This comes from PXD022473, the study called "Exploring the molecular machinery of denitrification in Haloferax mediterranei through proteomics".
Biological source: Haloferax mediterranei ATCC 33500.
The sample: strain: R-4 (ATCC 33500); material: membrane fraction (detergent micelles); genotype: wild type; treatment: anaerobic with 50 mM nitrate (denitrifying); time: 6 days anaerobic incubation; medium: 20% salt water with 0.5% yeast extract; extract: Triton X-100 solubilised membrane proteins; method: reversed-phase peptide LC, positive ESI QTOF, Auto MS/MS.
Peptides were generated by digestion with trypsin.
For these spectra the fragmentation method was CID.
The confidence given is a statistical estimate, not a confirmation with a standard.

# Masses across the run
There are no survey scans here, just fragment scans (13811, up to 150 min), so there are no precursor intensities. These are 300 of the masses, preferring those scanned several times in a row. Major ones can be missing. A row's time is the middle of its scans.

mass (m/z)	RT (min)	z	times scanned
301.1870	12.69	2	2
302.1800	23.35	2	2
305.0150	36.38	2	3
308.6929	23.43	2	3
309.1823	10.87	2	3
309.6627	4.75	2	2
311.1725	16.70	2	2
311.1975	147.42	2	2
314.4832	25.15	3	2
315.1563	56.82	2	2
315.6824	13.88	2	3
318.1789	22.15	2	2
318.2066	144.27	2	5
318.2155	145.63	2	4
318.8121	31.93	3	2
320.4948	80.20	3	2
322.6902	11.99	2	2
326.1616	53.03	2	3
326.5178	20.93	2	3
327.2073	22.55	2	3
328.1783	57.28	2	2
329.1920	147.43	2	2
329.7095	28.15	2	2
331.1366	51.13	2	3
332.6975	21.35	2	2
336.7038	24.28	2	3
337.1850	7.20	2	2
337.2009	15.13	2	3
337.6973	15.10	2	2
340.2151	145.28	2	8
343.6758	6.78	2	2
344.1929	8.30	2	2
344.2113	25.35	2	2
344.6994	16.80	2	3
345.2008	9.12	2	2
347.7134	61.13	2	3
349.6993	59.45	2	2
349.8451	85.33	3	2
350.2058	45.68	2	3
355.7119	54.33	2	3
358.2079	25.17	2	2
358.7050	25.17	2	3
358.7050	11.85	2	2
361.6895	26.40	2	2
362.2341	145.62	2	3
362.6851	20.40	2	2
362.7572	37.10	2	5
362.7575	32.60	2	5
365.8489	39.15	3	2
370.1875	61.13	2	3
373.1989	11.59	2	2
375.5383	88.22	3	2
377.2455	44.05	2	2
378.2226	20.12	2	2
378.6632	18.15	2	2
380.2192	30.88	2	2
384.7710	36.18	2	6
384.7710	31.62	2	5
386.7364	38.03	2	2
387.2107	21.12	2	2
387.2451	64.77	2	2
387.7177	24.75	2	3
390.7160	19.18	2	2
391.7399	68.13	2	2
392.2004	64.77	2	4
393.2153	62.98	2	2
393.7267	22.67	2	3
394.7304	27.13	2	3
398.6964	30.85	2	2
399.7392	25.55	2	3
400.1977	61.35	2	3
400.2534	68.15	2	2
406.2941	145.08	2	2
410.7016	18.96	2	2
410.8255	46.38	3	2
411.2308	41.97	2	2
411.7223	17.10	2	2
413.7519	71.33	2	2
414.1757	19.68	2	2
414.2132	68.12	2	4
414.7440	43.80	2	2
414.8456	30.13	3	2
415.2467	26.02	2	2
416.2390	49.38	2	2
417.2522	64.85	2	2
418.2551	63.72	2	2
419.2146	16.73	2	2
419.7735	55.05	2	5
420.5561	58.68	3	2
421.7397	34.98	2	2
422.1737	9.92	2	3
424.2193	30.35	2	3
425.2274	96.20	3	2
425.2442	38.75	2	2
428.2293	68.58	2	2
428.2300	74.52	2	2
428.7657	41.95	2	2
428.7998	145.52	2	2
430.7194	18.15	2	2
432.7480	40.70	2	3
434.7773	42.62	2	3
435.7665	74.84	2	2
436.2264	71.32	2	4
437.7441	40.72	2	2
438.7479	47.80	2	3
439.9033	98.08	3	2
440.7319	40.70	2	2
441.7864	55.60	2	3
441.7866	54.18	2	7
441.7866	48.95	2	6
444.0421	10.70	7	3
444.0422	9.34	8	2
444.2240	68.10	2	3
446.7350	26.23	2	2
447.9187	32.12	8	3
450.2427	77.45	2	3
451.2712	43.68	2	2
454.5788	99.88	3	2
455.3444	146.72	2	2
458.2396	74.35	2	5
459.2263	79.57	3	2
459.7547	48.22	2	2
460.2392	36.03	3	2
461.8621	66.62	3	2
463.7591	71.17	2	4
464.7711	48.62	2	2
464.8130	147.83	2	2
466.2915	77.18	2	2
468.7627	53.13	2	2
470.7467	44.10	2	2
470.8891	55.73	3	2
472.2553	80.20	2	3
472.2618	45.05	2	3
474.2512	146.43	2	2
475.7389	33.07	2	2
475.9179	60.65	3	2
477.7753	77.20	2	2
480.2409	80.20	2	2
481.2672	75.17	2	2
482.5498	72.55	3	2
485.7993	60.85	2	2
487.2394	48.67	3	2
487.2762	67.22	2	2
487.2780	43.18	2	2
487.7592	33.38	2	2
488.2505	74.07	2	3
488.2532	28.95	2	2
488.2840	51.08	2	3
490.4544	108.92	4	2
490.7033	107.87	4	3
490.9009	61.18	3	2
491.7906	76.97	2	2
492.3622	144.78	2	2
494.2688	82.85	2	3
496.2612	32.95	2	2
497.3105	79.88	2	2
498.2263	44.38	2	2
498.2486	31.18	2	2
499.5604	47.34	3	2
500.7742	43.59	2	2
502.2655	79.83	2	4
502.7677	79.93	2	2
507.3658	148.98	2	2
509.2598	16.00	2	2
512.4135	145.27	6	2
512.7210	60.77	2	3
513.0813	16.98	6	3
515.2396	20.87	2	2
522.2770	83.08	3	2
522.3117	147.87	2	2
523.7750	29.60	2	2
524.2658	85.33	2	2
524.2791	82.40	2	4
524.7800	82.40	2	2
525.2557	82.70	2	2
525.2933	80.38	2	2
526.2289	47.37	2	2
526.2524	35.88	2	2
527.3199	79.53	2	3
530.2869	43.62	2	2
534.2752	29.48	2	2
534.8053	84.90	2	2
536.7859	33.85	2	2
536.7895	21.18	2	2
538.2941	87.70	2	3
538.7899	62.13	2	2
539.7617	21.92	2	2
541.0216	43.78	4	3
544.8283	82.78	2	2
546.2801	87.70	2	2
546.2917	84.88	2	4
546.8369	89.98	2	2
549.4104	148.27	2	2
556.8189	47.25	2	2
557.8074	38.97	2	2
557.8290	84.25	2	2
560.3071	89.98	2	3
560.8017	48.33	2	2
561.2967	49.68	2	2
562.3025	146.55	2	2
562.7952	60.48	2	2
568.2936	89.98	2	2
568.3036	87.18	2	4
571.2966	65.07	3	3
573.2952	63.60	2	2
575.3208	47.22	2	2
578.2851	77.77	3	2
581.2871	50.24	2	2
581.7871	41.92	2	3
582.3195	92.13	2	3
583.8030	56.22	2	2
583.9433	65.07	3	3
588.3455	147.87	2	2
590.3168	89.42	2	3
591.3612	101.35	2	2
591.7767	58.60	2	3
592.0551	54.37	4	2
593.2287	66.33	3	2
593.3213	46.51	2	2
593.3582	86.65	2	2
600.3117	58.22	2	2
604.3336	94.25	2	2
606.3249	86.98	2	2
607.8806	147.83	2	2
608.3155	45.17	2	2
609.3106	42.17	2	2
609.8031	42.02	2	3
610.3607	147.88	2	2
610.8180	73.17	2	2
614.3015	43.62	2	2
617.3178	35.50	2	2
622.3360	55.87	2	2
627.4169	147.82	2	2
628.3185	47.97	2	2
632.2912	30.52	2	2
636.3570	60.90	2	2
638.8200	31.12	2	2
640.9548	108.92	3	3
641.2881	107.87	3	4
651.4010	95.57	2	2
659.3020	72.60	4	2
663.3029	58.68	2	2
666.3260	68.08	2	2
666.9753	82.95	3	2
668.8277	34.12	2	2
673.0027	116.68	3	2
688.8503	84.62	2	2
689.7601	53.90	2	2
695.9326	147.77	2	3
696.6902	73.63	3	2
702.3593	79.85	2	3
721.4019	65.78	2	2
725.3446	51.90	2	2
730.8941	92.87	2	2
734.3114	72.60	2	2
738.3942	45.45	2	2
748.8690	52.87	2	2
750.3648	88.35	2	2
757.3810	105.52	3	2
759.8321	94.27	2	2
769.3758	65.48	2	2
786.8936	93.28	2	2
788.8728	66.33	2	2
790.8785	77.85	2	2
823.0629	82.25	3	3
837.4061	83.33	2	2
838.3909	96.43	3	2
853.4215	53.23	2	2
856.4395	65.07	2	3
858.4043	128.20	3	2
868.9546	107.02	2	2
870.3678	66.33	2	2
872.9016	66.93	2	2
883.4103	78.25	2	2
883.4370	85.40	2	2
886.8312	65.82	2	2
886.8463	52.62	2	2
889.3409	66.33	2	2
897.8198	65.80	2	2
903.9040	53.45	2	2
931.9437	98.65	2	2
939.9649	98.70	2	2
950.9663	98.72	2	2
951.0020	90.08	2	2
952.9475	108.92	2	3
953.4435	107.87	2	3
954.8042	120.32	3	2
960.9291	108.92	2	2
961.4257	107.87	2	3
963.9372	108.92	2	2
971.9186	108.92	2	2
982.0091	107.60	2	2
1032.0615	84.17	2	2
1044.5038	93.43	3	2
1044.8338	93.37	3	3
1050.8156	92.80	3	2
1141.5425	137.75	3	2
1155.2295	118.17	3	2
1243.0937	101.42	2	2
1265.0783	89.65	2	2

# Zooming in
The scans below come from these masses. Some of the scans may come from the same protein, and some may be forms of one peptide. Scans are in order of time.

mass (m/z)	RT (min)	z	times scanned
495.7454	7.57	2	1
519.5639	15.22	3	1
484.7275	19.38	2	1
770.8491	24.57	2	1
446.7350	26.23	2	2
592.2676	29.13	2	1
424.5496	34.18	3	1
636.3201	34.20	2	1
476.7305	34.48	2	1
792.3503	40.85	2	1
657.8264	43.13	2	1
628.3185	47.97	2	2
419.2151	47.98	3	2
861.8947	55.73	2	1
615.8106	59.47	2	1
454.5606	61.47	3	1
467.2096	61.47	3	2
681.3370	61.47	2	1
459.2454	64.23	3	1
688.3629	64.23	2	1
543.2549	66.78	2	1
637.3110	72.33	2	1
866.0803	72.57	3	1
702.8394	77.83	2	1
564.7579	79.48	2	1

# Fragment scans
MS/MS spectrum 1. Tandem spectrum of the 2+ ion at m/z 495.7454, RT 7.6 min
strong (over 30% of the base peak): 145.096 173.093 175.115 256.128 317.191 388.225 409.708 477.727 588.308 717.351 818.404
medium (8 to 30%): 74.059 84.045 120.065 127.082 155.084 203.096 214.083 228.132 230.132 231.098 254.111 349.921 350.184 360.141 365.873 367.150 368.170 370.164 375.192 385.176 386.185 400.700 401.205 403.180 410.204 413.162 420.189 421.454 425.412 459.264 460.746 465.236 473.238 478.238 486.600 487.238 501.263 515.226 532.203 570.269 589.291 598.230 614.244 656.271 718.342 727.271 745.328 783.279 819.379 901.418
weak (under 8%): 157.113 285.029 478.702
Proposed sequence: ATTEEAAAAR (prob. 0.99)
From: ABC transporter substrate-binding protein (dppA, I3R0P6)
Fragment matches: 409.708 -> y8 2+ | 588.308 -> y6 | 317.191 -> y3 | 256.128 -> b3-H2O | 818.404 -> y8 | 717.351 -> y7 | 145.096 -> a2 | 388.225 -> y4 | 173.093 -> b2 | 459.264 -> y5 | 385.176 -> b4-H2O | 487.238 -> prec-NH3 2+ | 74.059 -> imm(T) | 231.098 -> int TE | 84.045 -> imm(E-H2O) | 745.328 -> b8 | 400.700 -> y8-H2O 2+ | 155.084 -> b2-H2O | 403.180 -> b4 | 360.141 -> int TEE

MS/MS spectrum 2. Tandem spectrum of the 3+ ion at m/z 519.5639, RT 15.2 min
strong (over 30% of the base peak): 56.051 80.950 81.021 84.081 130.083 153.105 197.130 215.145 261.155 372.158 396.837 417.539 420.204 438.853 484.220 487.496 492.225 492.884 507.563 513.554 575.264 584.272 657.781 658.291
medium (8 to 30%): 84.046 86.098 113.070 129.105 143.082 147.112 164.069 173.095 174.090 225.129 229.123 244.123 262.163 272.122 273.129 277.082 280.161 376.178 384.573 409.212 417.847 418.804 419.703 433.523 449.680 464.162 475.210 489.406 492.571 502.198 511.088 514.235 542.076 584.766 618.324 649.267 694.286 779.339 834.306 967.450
Proposed sequence: EIM(ox)EAEGYNKDNK (prob. 0.90)
From: ABC transporter substrate-binding protein (dppA, I3R0P6)
Fragment matches: 261.155 -> y2 | 372.158 -> b3-H2O | 584.272 -> y10 2+ | 657.781 -> y11 2+ | 513.554 -> prec-H2O 3+ | 484.220 -> y8 2+ | 84.081 -> imm(K-NH3) | 130.083 -> y1-NH3 | 575.264 -> y10-H2O 2+ | 419.703 -> y7 2+ | 376.178 -> y3 | 967.450 -> y8 | 147.112 -> y1 | 86.098 -> imm(L/I) | 618.324 -> y5 | 649.267 -> y11-NH3 2+ | 244.123 -> y2-NH3

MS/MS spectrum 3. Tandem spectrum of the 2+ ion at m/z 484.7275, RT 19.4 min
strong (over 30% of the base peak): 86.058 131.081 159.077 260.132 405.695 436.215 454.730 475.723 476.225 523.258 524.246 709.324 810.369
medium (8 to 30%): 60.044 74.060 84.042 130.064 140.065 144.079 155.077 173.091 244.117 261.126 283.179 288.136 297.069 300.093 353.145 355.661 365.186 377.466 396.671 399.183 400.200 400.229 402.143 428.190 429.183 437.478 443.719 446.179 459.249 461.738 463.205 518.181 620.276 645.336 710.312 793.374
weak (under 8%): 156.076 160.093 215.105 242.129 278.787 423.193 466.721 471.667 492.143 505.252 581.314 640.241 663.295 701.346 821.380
Proposed sequence: SATWSAM(ox)AK (prob. 0.98)
From: ABC transporter substrate-binding protein (dppA, I3R0P6)
Fragment matches: 405.695 -> y7 2+ | 476.225 -> prec-NH3 2+ | 523.258 -> y5 | 159.077 -> b2 | 709.324 -> y6 | 131.081 -> a2 | 475.723 -> prec-H2O 2+ | 810.369 -> y7 | 436.215 -> y4 | 60.044 -> a1 | 645.336 -> y6-CH4SO | 428.190 -> b4-H2O | 74.060 -> imm(T) | 173.091 -> int AT | 365.186 -> y3 | 288.136 -> int TW | 505.252 -> y5-H2O

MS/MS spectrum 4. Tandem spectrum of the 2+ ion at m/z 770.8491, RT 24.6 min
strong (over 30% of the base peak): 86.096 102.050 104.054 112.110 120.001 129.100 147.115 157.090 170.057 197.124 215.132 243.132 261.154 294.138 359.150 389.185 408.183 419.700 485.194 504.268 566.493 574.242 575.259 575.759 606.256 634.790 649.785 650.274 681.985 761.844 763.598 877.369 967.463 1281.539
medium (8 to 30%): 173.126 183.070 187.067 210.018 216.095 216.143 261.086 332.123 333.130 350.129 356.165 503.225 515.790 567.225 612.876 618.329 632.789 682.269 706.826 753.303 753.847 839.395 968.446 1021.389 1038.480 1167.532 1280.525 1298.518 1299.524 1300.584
Compared with scan 2, the neutral mass is about 15.99 Da lighter. Shared peaks include that scan's y1, y2, y5, y7 2+ and y8. Shifted by that mass, divided by the ion's charge: that scan's y11 2+ to 649.785.
Proposed sequence: EIMEAEGYNKDNK (prob. 0.99)
From: ABC transporter substrate-binding protein (dppA, I3R0P6)
Fragment matches: 761.844 -> prec-H2O 2+ | 86.096 -> imm(L/I) | 243.132 -> b2 | 261.154 -> y2 | 147.115 -> y1 | 1281.539 -> y11-NH3 | 649.785 -> y11 2+ | 575.759 -> y10-NH3 2+ | 575.259 -> y10-H2O 2+ | 104.054 -> imm(M) | 967.463 -> y8 | 419.700 -> y7 2+ | 504.268 -> y4 | 359.150 -> y3-NH3 | 618.329 -> y5 | 1280.525 -> b11 | 1038.480 -> y9 | 1167.532 -> y10 | 356.165 -> b3-H2O | 503.225 -> b4

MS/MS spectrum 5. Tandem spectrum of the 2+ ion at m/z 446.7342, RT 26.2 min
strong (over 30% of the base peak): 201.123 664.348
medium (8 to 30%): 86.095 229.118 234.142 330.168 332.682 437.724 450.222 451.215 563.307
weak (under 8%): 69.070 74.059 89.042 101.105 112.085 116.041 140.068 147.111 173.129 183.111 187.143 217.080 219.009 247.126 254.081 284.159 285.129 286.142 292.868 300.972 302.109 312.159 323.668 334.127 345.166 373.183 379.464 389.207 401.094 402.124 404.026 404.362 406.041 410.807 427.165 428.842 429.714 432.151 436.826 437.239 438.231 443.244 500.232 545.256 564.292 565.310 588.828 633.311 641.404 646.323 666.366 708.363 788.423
Proposed sequence: DITLSESK (prob. 0.95)
From: ABC transporter substrate-binding protein (dppA, I3R0P6)
Fragment matches: 201.123 -> a2 | 664.348 -> y6 | 229.118 -> b2 | 563.307 -> y5 | 450.222 -> y4 | 330.168 -> b3 | 234.142 -> y2 | 332.682 -> y6 2+ | 86.095 -> imm(L/I) | 437.724 -> prec-H2O 2+ | 312.159 -> b3-H2O | 323.668 -> y6-H2O 2+ | 217.080 -> int SE | 74.059 -> imm(T) | 147.111 -> y1 | 443.244 -> b4

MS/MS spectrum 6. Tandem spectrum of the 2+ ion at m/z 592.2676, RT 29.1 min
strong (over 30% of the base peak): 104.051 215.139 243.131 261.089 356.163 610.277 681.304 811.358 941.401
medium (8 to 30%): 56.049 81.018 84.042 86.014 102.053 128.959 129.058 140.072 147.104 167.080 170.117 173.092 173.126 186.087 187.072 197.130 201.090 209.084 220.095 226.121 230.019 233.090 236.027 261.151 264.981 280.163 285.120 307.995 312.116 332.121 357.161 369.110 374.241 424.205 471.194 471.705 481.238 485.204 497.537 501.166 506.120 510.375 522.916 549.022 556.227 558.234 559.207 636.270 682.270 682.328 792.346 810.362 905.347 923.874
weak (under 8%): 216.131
Against scan 4, the neutral mass is about 357.16 Da lighter. The peaks in common include scan 4's b2 and y2. Shifted by that mass, divided by the ion's charge: that scan's y9 to 681.304 (y6 here), y10 to 810.362 (y7 here), y11 2+ to 471.194 (y8 2+ here).
Proposed sequence: EIMEAEGYNK (prob. 0.99)
From: ABC transporter substrate-binding protein (dppA, I3R0P6)
Fragment matches: 215.139 -> a2 | 104.051 -> imm(M) | 610.277 -> y5 | 243.131 -> b2 | 681.304 -> y6 | 941.401 -> y8 | 356.163 -> b3-H2O | 810.362 -> y7 | 481.238 -> y4 | 485.204 -> b4-H2O | 471.194 -> y8 2+ | 261.151 -> y2 | 102.053 -> a1 | 792.346 -> y7-H2O | 905.347 -> b8-H2O

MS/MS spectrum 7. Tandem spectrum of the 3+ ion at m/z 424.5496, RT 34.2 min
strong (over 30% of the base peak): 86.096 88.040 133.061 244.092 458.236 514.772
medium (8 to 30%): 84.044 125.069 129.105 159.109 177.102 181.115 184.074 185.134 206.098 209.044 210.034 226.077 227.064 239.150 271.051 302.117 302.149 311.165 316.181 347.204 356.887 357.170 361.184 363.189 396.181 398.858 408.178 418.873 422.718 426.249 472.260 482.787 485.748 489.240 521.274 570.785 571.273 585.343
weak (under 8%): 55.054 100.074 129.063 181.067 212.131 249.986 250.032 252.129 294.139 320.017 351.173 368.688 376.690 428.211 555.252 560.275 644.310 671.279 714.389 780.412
Proposed sequence: DQLASVHINM(ox)K (prob. 0.90)
From: ABC transporter substrate-binding protein (dppA, I3R0P6)
Fragment matches: 514.772 -> y9 2+ | 244.092 -> b2 | 88.040 -> a1 | 86.096 -> imm(L/I) | 458.236 -> y8 2+ | 418.873 -> prec-NH3 3+ | 227.064 -> b2-NH3 | 521.274 -> y4 | 84.044 -> imm(Q-NH3) | 357.170 -> b3 | 422.718 -> y7 2+ | 226.077 -> b2-H2O | 428.211 -> b4

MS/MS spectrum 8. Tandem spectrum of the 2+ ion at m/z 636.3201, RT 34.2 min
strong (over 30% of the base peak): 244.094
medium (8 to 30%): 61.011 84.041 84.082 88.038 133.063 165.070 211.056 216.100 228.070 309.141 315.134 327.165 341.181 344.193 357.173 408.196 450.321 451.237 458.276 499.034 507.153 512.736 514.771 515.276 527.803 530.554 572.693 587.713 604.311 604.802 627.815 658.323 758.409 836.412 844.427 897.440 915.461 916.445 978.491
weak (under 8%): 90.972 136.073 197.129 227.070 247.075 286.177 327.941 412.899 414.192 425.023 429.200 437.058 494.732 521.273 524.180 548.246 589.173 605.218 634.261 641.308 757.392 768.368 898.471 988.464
The same neutral mass as scan 7, at another charge and at about the same time. Shared peaks include that scan's b2, b3, y4 and y9 2+.
Proposed sequence: DQLASVHINM(ox)K (prob. 0.99)
From: ABC transporter substrate-binding protein (dppA, I3R0P6)
Fragment matches: 244.094 -> b2 | 357.173 -> b3 | 915.461 -> y8 | 88.038 -> a1 | 978.491 -> b9 | 627.815 -> prec-NH3 2+ | 408.196 -> y3 | 514.771 -> y9 2+ | 216.100 -> a2 | 844.427 -> y7 | 658.323 -> y5 | 897.440 -> y8-H2O | 521.273 -> y4 | 757.392 -> y6 | 227.070 -> b2-NH3 | 641.308 -> y5-NH3

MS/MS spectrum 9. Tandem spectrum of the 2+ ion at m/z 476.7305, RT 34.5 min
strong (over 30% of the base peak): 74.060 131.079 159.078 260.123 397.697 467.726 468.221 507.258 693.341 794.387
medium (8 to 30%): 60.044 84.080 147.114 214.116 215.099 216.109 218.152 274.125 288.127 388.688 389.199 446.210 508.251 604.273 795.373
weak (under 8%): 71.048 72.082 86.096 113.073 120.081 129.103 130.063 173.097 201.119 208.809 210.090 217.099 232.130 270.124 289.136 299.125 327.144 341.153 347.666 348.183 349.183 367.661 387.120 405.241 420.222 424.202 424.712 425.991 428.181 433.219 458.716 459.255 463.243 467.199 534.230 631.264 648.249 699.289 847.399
Against scan 3, the neutral mass is about 15.99 Da lighter. Shared peaks include scan 3's b2. Shifted by that mass, divided by the ion's charge: that scan's y4 to 420.222, y5 to 507.258, y6 to 693.341, y7 to 794.387, y7 2+ to 397.697.
Proposed sequence: SATWSAMAK (prob. 0.99)
From: ABC transporter substrate-binding protein (dppA, I3R0P6)
Fragment matches: 467.726 -> prec-H2O 2+ | 159.078 -> b2 | 131.079 -> a2 | 693.341 -> y6 | 794.387 -> y7 | 74.060 -> imm(T) | 397.697 -> y7 2+ | 468.221 -> prec-NH3 2+ | 507.258 -> y5 | 260.123 -> b3 | 388.688 -> y7-H2O 2+ | 84.080 -> imm(K-NH3) | 60.044 -> a1 | 218.152 -> y2 | 446.210 -> b4 | 274.125 -> int AMA | 604.273 -> b6 | 147.114 -> y1 | 129.103 -> y1-H2O | 424.202 -> y8-H2O 2+ | 433.219 -> y8 2+ | 232.130 -> a3 | 420.222 -> y4 | 847.399 -> y8-H2O

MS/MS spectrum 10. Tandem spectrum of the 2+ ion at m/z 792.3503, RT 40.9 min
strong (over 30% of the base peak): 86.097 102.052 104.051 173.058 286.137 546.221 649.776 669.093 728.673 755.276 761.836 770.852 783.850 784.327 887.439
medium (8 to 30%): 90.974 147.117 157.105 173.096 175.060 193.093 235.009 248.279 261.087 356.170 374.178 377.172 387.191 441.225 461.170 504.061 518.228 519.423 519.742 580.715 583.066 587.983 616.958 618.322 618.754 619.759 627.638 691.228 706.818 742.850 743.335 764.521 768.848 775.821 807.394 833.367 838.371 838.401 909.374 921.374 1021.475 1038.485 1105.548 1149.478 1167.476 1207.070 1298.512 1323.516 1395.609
Proposed sequence: no confident match

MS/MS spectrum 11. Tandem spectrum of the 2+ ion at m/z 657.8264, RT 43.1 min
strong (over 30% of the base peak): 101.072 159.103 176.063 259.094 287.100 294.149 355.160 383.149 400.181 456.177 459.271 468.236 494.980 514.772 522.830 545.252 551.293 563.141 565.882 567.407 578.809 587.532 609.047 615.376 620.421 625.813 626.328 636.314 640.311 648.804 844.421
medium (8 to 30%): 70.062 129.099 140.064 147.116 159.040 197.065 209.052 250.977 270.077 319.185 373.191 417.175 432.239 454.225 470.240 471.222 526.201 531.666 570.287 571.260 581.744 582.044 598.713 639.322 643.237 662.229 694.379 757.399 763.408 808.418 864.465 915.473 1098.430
Compared with scan 7, the neutral mass is about 43.01 Da heavier. Recurring here: scan 7's y9 2+. Shifted by that mass: that scan's b2 to 287.100, b3 to 400.181, b4 to 471.222.
Proposed sequence: (carb)-DQLASVHINM(ox)K (prob. 0.85) or anything else (prob. 0.15)
From: ABC transporter substrate-binding protein (dppA, I3R0P6)
Fragment matches: 287.100 -> b2 | 101.072 -> imm(Q) | 578.809 -> y10 2+ | 400.181 -> b3 | 844.421 -> y7 | 383.149 -> b3-NH3 | 294.149 -> y2 | 514.772 -> y9 2+ | 570.287 -> y10-NH3 2+ | 915.473 -> y8 | 757.399 -> y6 | 270.077 -> b2-NH3 | 639.322 -> b6-H2O | 471.222 -> b4 | 159.040 -> b1

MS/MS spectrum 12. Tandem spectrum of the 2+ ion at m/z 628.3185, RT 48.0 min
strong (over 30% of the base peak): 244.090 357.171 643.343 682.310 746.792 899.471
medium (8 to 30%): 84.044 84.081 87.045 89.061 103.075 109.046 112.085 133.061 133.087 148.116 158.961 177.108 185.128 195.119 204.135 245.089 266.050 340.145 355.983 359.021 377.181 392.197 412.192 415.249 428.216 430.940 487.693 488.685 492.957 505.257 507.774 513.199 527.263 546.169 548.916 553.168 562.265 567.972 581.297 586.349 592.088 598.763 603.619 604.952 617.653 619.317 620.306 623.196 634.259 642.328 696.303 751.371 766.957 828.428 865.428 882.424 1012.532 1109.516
Against scan 8, the neutral mass is about 16.00 Da lighter. Shared peaks include scan 8's b2 and b3. Moved by the same mass: that scan's y3 to 392.197, y5 to 642.328, y7 to 828.428, y8 to 899.471.
Proposed sequence: DQLASVHINMK (prob. 0.90)
From: ABC transporter substrate-binding protein (dppA, I3R0P6)
Fragment matches: 244.090 -> b2 | 357.171 -> b3 | 899.471 -> y8 | 828.428 -> y7 | 84.044 -> imm(Q-NH3) | 84.081 -> imm(K-NH3) | 428.216 -> b4 | 619.317 -> prec-H2O 2+ | 392.197 -> y3 | 1109.516 -> b10 | 751.371 -> b7 | 642.328 -> y5 | 340.145 -> b3-NH3

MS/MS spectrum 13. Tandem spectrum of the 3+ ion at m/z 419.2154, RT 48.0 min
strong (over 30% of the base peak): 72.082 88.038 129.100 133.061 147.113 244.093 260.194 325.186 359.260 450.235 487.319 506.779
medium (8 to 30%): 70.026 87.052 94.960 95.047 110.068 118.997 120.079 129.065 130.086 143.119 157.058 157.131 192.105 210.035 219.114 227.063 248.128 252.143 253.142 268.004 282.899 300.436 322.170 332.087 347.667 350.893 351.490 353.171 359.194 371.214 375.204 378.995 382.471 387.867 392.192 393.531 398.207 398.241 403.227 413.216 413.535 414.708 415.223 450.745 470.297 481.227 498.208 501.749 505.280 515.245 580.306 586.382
Compared with scan 8, this peptide measures about 16.00 Da lighter. Shared peaks include that scan's b2. Shifted by that mass, divided by the ion's charge: scan 8's y3 to 392.192, y4 to 505.280, y9 2+ to 506.779.
Proposed sequence: DQLASVHINMK (prob. 0.90)
From: ABC transporter substrate-binding protein (dppA, I3R0P6)
Fragment matches: 506.779 -> y9 2+ | 88.038 -> a1 | 450.235 -> y8 2+ | 244.093 -> b2 | 129.100 -> y1-H2O | 147.113 -> y1 | 72.082 -> imm(V) | 130.086 -> y1-NH3 | 110.068 -> imm(H) | 515.245 -> b5 | 253.142 -> y4 2+ | 227.063 -> b2-NH3 | 392.192 -> y3 | 505.280 -> y4 | 413.216 -> prec-H2O 3+ | 371.214 -> y6 2+

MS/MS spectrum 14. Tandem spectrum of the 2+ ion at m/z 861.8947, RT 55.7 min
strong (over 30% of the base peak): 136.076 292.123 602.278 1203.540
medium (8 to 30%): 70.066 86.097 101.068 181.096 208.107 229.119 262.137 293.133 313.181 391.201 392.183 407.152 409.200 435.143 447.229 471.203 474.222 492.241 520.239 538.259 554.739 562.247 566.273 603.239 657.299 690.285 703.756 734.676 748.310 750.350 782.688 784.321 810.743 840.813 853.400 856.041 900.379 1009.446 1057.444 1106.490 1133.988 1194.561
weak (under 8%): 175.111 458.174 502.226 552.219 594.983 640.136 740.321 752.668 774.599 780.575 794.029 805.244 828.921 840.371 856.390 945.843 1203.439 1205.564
Proposed sequence: IDYQPPGAMGAASAMDK (prob. 0.90)
From: ABC transporter substrate-binding protein (dppA, I3R0P6)
Fragment matches: 602.278 -> y13 2+ | 1203.540 -> y13 | 136.076 -> imm(Y) | 86.097 -> imm(L/I) | 520.239 -> b4 | 229.119 -> b2 | 392.183 -> b3 | 750.350 -> y8 | 70.066 -> imm(P) | 657.299 -> y14-H2O 2+ | 1106.490 -> y12 | 262.137 -> y2 | 1009.446 -> y11 | 502.226 -> b4-H2O

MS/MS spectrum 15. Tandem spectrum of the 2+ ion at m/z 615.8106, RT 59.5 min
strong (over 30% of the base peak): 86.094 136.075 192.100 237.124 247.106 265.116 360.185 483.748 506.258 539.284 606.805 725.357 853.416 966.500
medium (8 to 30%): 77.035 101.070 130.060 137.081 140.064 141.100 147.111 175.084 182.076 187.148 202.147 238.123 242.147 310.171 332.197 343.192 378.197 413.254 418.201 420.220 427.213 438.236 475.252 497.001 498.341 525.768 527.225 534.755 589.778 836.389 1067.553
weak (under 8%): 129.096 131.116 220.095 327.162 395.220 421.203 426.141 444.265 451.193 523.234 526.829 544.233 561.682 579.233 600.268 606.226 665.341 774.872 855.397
Proposed sequence: YTLQWTQYK (prob. 0.99)
From: ABC transporter substrate-binding protein (dppA, I3R0P6)
Fragment matches: 265.116 -> b2 | 136.075 -> imm(Y) | 237.124 -> a2 | 725.357 -> y5 | 360.185 -> b3-H2O | 853.416 -> y6 | 966.500 -> y7 | 86.094 -> imm(L/I) | 247.106 -> b2-H2O | 483.748 -> y7 2+ | 606.805 -> prec-H2O 2+ | 506.258 -> b4 | 539.284 -> y4 | 147.111 -> y1 | 242.147 -> int LQ | 310.171 -> y2 | 438.236 -> y3 | 420.220 -> y3-H2O | 101.070 -> imm(Q) | 525.768 -> y8-NH3 2+ | 836.389 -> y6-NH3 | 1067.553 -> y8 | 378.197 -> b3 | 427.213 -> y6 2+ | 418.201 -> y6-H2O 2+ | 421.203 -> y3-NH3

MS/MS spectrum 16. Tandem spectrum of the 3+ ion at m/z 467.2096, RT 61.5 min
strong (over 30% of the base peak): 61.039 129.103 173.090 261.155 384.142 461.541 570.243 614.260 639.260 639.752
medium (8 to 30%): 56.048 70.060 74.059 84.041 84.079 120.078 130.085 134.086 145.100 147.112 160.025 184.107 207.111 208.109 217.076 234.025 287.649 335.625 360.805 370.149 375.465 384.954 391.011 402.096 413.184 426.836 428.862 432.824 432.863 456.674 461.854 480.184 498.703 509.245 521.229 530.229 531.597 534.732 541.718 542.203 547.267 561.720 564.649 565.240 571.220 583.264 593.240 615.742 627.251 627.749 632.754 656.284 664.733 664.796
Proposed sequence: not identified

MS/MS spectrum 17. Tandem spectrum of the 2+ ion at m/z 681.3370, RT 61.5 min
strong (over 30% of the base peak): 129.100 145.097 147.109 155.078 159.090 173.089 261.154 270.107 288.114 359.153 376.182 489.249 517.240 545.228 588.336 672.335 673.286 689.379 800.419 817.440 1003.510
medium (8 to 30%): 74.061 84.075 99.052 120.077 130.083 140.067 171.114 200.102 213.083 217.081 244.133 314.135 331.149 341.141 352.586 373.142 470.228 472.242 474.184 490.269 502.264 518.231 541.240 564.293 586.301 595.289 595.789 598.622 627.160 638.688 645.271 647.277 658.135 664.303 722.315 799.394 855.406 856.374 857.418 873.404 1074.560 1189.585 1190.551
Proposed sequence: ATDAWQTVLDNK (prob. 0.99)
From: ABC transporter substrate-binding protein (dppA, I3R0P6)
Fragment matches: 689.379 -> y6 | 817.440 -> y7 | 145.097 -> a2 | 359.153 -> b4 | 376.182 -> y3 | 1003.510 -> y8 | 173.089 -> b2 | 261.154 -> y2 | 270.107 -> b3-H2O | 288.114 -> b3 | 159.090 -> imm(W) | 672.335 -> prec-H2O 2+ | 545.228 -> b5 | 517.240 -> a5 | 673.286 -> b6 | 800.419 -> y7-NH3 | 155.078 -> b2-H2O | 588.336 -> y5 | 129.100 -> y1-H2O | 147.109 -> y1 | 502.264 -> y8 2+ | 1189.585 -> y10 | 873.404 -> b8 | 74.061 -> imm(T) | 1074.560 -> y9 | 341.141 -> b4-H2O | 855.406 -> b8-H2O | 130.083 -> y1-NH3 | 244.133 -> y2-NH3 | 472.242 -> y4-NH3 | 595.789 -> y10 2+ isotope | 856.374 -> b8-NH3 | 595.289 -> y10 2+ | 586.301 -> y10-H2O 2+ | 217.081 -> int TD

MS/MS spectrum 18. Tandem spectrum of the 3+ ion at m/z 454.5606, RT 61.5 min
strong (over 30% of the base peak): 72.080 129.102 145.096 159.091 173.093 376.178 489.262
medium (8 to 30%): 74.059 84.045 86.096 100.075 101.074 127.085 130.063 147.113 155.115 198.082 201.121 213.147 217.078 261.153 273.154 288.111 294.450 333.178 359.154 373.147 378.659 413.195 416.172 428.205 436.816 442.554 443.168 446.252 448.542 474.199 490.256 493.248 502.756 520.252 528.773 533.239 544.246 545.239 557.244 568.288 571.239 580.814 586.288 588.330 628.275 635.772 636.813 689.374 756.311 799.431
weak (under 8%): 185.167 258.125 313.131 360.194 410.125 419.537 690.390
Same neutral mass as scan 17, in a different charge state and at about the same time. The peaks in common include scan 17's b3, b4, b5, y1, y2, y3, y5 and y6.
Proposed sequence: ATDAWQTVLDNK (prob. 0.99)
From: ABC transporter substrate-binding protein (dppA, I3R0P6)
Fragment matches: 173.093 -> b2 | 72.080 -> imm(V) | 159.091 -> imm(W) | 489.262 -> y4 | 129.102 -> y1-H2O | 376.178 -> y3 | 145.096 -> a2 | 586.288 -> y10-H2O 2+ | 86.096 -> imm(L/I) | 84.045 -> imm(Q-NH3) | 288.111 -> b3 | 689.374 -> y6 | 359.154 -> b4 | 147.113 -> y1 | 74.059 -> y1 2+ | 588.330 -> y5 | 261.153 -> y2 | 756.311 -> b7-H2O | 201.121 -> int TV | 636.813 -> y11-H2O 2+ | 373.147 -> int DAW | 799.431 -> y7-H2O | 528.773 -> y9-H2O 2+ | 217.078 -> int TD | 545.239 -> b5 | 493.248 -> y8-H2O 2+

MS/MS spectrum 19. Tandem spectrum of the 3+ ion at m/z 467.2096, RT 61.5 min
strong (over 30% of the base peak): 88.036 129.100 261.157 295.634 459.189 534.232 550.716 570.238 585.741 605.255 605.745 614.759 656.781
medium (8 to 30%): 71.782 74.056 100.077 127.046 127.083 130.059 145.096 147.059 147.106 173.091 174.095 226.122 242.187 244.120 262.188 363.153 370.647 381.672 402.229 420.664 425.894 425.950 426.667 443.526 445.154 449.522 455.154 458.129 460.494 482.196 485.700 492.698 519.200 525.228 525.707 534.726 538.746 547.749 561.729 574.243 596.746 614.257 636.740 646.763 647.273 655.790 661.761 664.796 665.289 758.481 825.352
Proposed sequence: no peptide assigned

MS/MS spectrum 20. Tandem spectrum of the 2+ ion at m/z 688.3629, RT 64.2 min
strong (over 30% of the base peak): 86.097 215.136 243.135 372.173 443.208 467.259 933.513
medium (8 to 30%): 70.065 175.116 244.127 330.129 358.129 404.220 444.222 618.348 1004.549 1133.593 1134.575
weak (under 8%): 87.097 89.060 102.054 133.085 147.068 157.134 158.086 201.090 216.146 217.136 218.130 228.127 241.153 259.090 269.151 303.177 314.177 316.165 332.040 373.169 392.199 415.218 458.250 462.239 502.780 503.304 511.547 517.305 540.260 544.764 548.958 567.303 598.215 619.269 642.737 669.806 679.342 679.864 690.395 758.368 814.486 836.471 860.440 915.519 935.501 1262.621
Proposed sequence: IEEAPFATLTQR (prob. 0.99)
From: ABC transporter substrate-binding protein (dppA, I3R0P6)
Fragment matches: 933.513 -> y8 | 243.135 -> b2 | 86.097 -> imm(L/I) | 372.173 -> b3 | 443.208 -> b4 | 467.259 -> y8 2+ | 215.136 -> a2 | 1133.593 -> y10 | 70.065 -> imm(P) | 404.220 -> y3 | 618.348 -> y5 | 330.129 -> int EEA | 175.116 -> y1 | 1004.549 -> y9 | 502.780 -> y9 2+ | 679.342 -> prec-H2O 2+ | 567.303 -> y10 2+ | 259.090 -> int EE | 517.305 -> y4 | 540.260 -> b5 | 415.218 -> a4 | 915.519 -> y8-H2O | 679.864 -> prec-NH3 2+ | 316.165 -> int APF | 303.177 -> y2 | 458.250 -> y8-H2O 2+ | 836.471 -> y7 | 758.368 -> b7 | 102.054 -> imm(E) | 1262.621 -> y11

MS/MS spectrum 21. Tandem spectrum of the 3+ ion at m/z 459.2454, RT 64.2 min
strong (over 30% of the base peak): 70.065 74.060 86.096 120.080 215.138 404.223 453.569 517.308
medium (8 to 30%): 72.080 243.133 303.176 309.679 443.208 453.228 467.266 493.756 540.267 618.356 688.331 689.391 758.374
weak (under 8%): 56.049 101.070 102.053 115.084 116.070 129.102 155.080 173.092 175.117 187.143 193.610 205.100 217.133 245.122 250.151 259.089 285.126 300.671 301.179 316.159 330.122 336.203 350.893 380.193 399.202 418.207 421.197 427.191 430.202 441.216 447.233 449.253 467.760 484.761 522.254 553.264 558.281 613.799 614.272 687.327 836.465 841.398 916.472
The same neutral mass as scan 20, in a different charge state and at about the same time. Shared peaks include scan 20's b7, y1, y2, y3, y4, y5, y7 and y8 2+.
Proposed sequence: IEEAPFATLTQR (prob. 0.99)
From: ABC transporter substrate-binding protein (dppA, I3R0P6)
Fragment matches: 86.096 -> imm(L/I) | 404.223 -> y3 | 120.080 -> imm(F) | 74.060 -> imm(T) | 517.308 -> y4 | 453.569 -> prec-NH3 3+ | 215.138 -> a2 | 70.065 -> imm(P) | 618.356 -> y5 | 689.391 -> y6 | 243.133 -> b2 | 309.679 -> y5 2+ | 303.176 -> y2 | 540.267 -> b5 | 443.208 -> b4 | 758.374 -> b7 | 467.266 -> y8 2+ | 173.092 -> int AT | 259.089 -> int EE | 687.327 -> b6 | 175.117 -> y1 | 522.254 -> b5-H2O | 101.070 -> imm(Q) | 836.465 -> y7 | 155.080 -> int AT-H2O | 300.671 -> y5-H2O 2+ | 841.398 -> b8-H2O | 193.610 -> y3-H2O 2+ | 916.472 -> y8-NH3 | 250.151 -> y4-H2O 2+

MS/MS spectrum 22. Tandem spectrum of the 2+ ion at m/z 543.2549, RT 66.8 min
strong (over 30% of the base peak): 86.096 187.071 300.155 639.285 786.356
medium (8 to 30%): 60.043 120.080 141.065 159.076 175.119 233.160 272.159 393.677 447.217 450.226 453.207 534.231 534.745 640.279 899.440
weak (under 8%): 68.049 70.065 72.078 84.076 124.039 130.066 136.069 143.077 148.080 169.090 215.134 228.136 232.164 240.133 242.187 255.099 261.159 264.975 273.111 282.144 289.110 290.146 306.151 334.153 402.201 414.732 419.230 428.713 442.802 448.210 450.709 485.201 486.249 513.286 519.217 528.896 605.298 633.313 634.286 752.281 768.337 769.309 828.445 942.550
Proposed sequence: GELFWYDR (prob. 0.99)
From: ABC transporter substrate-binding protein (dppA, I3R0P6)
Fragment matches: 86.096 -> imm(L/I) | 639.285 -> y4 | 187.071 -> b2 | 786.356 -> y5 | 300.155 -> b3 | 159.076 -> a2 | 447.217 -> b4 | 450.226 -> y6 2+ | 899.440 -> y6 | 453.207 -> y3 | 393.677 -> y5 2+ | 120.080 -> imm(F) | 272.159 -> a3 | 534.745 -> prec-NH3 2+ | 175.119 -> y1 | 261.159 -> int LF | 290.146 -> y2 | 419.230 -> a4 | 282.144 -> b3-H2O | 633.313 -> b5 | 334.153 -> int FW | 768.337 -> y5-H2O

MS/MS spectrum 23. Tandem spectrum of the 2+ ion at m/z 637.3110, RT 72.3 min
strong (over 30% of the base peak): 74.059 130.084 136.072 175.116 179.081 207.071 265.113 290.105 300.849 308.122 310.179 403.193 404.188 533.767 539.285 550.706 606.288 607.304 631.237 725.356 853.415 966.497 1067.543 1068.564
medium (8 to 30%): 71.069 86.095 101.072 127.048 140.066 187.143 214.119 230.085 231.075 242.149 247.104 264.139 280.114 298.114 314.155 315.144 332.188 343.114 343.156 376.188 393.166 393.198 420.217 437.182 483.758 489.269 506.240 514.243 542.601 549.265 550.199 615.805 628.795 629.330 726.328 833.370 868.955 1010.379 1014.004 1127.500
Relative to scan 15, the neutral mass is about 43.00 Da heavier. The peaks in common include scan 15's y2, y4, y5, y6, y7, y7 2+ and y8. Moved by the same mass: that scan's b2 to 308.122, b4 to 549.265.
Proposed sequence: (carb)-YTLQWTQYK (prob. 0.90)
From: ABC transporter substrate-binding protein (dppA, I3R0P6)
Fragment matches: 179.081 -> a1 | 403.193 -> b3-H2O | 308.122 -> b2 | 853.415 -> y6 | 136.072 -> imm(Y) | 725.356 -> y5 | 310.179 -> y2 | 1067.543 -> y8 | 130.084 -> y1-NH3 | 539.285 -> y4 | 74.059 -> imm(T) | 966.497 -> y7 | 549.265 -> b4 | 86.095 -> imm(L/I) | 483.758 -> y7 2+ | 628.795 -> prec-NH3 2+ | 1127.500 -> b8

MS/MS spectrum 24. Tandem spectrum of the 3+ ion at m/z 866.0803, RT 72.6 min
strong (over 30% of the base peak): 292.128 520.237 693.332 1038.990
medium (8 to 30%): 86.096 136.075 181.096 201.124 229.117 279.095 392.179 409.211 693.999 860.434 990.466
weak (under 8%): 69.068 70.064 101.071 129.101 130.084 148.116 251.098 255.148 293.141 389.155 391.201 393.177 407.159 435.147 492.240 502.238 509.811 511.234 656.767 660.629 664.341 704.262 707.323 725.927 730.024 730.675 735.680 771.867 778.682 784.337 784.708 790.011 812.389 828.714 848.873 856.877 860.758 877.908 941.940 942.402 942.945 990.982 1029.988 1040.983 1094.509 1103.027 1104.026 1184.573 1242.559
Compared with scan 14, the neutral mass is about 873.44 Da heavier. Shared peaks include scan 14's b2, b3 and b4. Shifted by that mass, divided by the ion's charge: scan 14's y13 2+ to 1038.990 (y21 2+ here).
Proposed sequence: IDYQPPGAMGAASAMDKDITLSESK (prob. 0.90)
From: ABC transporter substrate-binding protein (dppA, I3R0P6)
Fragment matches: 1038.990 -> y21 2+ | 520.237 -> b4 | 292.128 -> int YQ | 136.075 -> imm(Y) | 86.096 -> imm(L/I) | 392.179 -> b3 | 990.466 -> y20 2+ | 229.117 -> b2 | 201.124 -> a2 | 279.095 -> int DY | 492.240 -> a4 | 101.071 -> imm(Q) | 664.341 -> y6 | 877.908 -> y17 2+ | 1029.988 -> y21-H2O 2+ | 129.101 -> y1-H2O | 1094.509 -> y22-NH3 2+ | 1103.027 -> y22 2+ | 130.084 -> y1-NH3 | 251.098 -> int DY-CO | 70.064 -> imm(P) | 941.940 -> y19 2+ | 812.389 -> y16 2+ | 735.680 -> y22 3+

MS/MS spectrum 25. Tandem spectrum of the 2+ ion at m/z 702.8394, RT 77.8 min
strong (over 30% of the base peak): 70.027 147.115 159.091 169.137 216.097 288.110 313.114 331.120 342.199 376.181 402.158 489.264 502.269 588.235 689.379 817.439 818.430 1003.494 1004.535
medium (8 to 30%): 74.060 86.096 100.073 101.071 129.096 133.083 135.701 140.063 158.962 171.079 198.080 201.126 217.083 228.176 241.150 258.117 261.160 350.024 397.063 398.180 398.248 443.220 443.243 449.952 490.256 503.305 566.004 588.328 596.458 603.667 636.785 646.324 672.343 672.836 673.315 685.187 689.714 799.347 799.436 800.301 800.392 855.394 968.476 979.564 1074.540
Against scan 18, the neutral mass is about 43.00 Da heavier. Recurring here: that scan's y1, y2, y3, y4, y5 and y6. Moved by the same mass: that scan's b2 to 216.097, b3 to 331.120, b4 to 402.158, b5 to 588.235.
Proposed sequence: (carb)-ATDAWQTVLDNK (prob. 0.90)
From: ABC transporter substrate-binding protein (dppA, I3R0P6)
Fragment matches: 376.181 -> y3 | 313.114 -> b3-H2O | 402.158 -> b4 | 489.264 -> y4 | 331.120 -> b3 | 817.439 -> y7 | 689.379 -> y6 | 216.097 -> b2 | 588.235 -> b5 | 502.269 -> y8 2+ | 159.091 -> imm(W) | 147.115 -> y1 | 86.096 -> imm(L/I) | 588.328 -> y5 | 672.343 -> y6-NH3 | 101.071 -> imm(Q) | 1074.540 -> y9 | 800.301 -> b7-NH3 | 261.160 -> y2 | 217.083 -> int TD | 799.347 -> b7-H2O | 799.436 -> y7-H2O | 74.060 -> imm(T)

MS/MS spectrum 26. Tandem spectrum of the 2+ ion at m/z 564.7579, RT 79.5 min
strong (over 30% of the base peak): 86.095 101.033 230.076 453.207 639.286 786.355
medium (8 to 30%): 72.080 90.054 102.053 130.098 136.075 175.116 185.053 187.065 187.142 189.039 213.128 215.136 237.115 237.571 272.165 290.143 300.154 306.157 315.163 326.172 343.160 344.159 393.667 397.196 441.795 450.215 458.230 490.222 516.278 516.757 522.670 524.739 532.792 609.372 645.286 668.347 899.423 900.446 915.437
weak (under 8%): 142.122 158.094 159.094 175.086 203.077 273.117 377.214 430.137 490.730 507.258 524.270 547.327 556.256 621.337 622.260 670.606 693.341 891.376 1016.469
Against scan 22, this peptide measures about 43.01 Da heavier. Shared peaks include scan 22's y1, y2, y3, y4, y5, y6 and y6 2+. Shifted by that mass: scan 22's b2 to 230.076, b3 to 343.160, b4 to 490.222.
Proposed sequence: (carb)-GELFWYDR (prob. 0.90)
From: ABC transporter substrate-binding protein (dppA, I3R0P6)
Fragment matches: 86.095 -> imm(L/I) | 230.076 -> b2 | 453.207 -> y3 | 639.286 -> y4 | 786.355 -> y5 | 101.033 -> b1 | 315.163 -> a3 | 136.075 -> imm(Y) | 343.160 -> b3 | 290.143 -> y2 | 102.053 -> imm(E) | 175.116 -> y1 | 899.423 -> y6 | 490.222 -> b4 | 450.215 -> y6 2+ | 159.094 -> imm(W) | 158.094 -> y1-NH3 | 622.260 -> y4-NH3 | 273.117 -> y2-NH3 | 556.256 -> prec-NH3 2+

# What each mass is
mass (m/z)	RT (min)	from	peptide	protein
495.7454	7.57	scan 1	ATTEEAAAAR	dppA
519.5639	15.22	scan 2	EIM(ox)EAEGYNKDNK	dppA
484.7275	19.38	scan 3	SATWSAM(ox)AK	dppA
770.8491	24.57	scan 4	EIMEAEGYNKDNK	dppA
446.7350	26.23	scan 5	DITLSESK	dppA
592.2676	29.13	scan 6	EIMEAEGYNK	dppA
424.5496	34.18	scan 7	DQLASVHINM(ox)K	dppA
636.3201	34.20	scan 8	DQLASVHINM(ox)K	dppA
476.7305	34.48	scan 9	SATWSAMAK	dppA
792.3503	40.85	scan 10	unknown	-
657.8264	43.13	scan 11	(carb)-DQLASVHINM(ox)K	dppA
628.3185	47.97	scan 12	DQLASVHINMK	dppA
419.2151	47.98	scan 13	DQLASVHINMK	dppA
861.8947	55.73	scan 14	IDYQPPGAMGAASAMDK	dppA
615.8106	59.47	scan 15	YTLQWTQYK	dppA
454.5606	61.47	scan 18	ATDAWQTVLDNK	dppA
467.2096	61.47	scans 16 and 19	unknown	-
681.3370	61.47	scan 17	ATDAWQTVLDNK	dppA
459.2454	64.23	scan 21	IEEAPFATLTQR	dppA
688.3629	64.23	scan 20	IEEAPFATLTQR	dppA
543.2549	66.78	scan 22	GELFWYDR	dppA
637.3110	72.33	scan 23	(carb)-YTLQWTQYK	dppA
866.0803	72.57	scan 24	IDYQPPGAMGAASAMDKDITLSESK	dppA
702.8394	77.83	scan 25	(carb)-ATDAWQTVLDNK	dppA
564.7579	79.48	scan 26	(carb)-GELFWYDR	dppA

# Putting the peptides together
- Scans 1, 2, 3, 4, 5, 6, 7, 8, 9, 11, 12, 13, 14, 15, 17, 18, 20, 21, 22, 23, 24, 25 and 26: 12 peptides of ABC transporter substrate-binding protein (dppA, I3R0P6). These scans cover residues 424-454, 458-480, 537-558 and 583-615 of its 615 residues.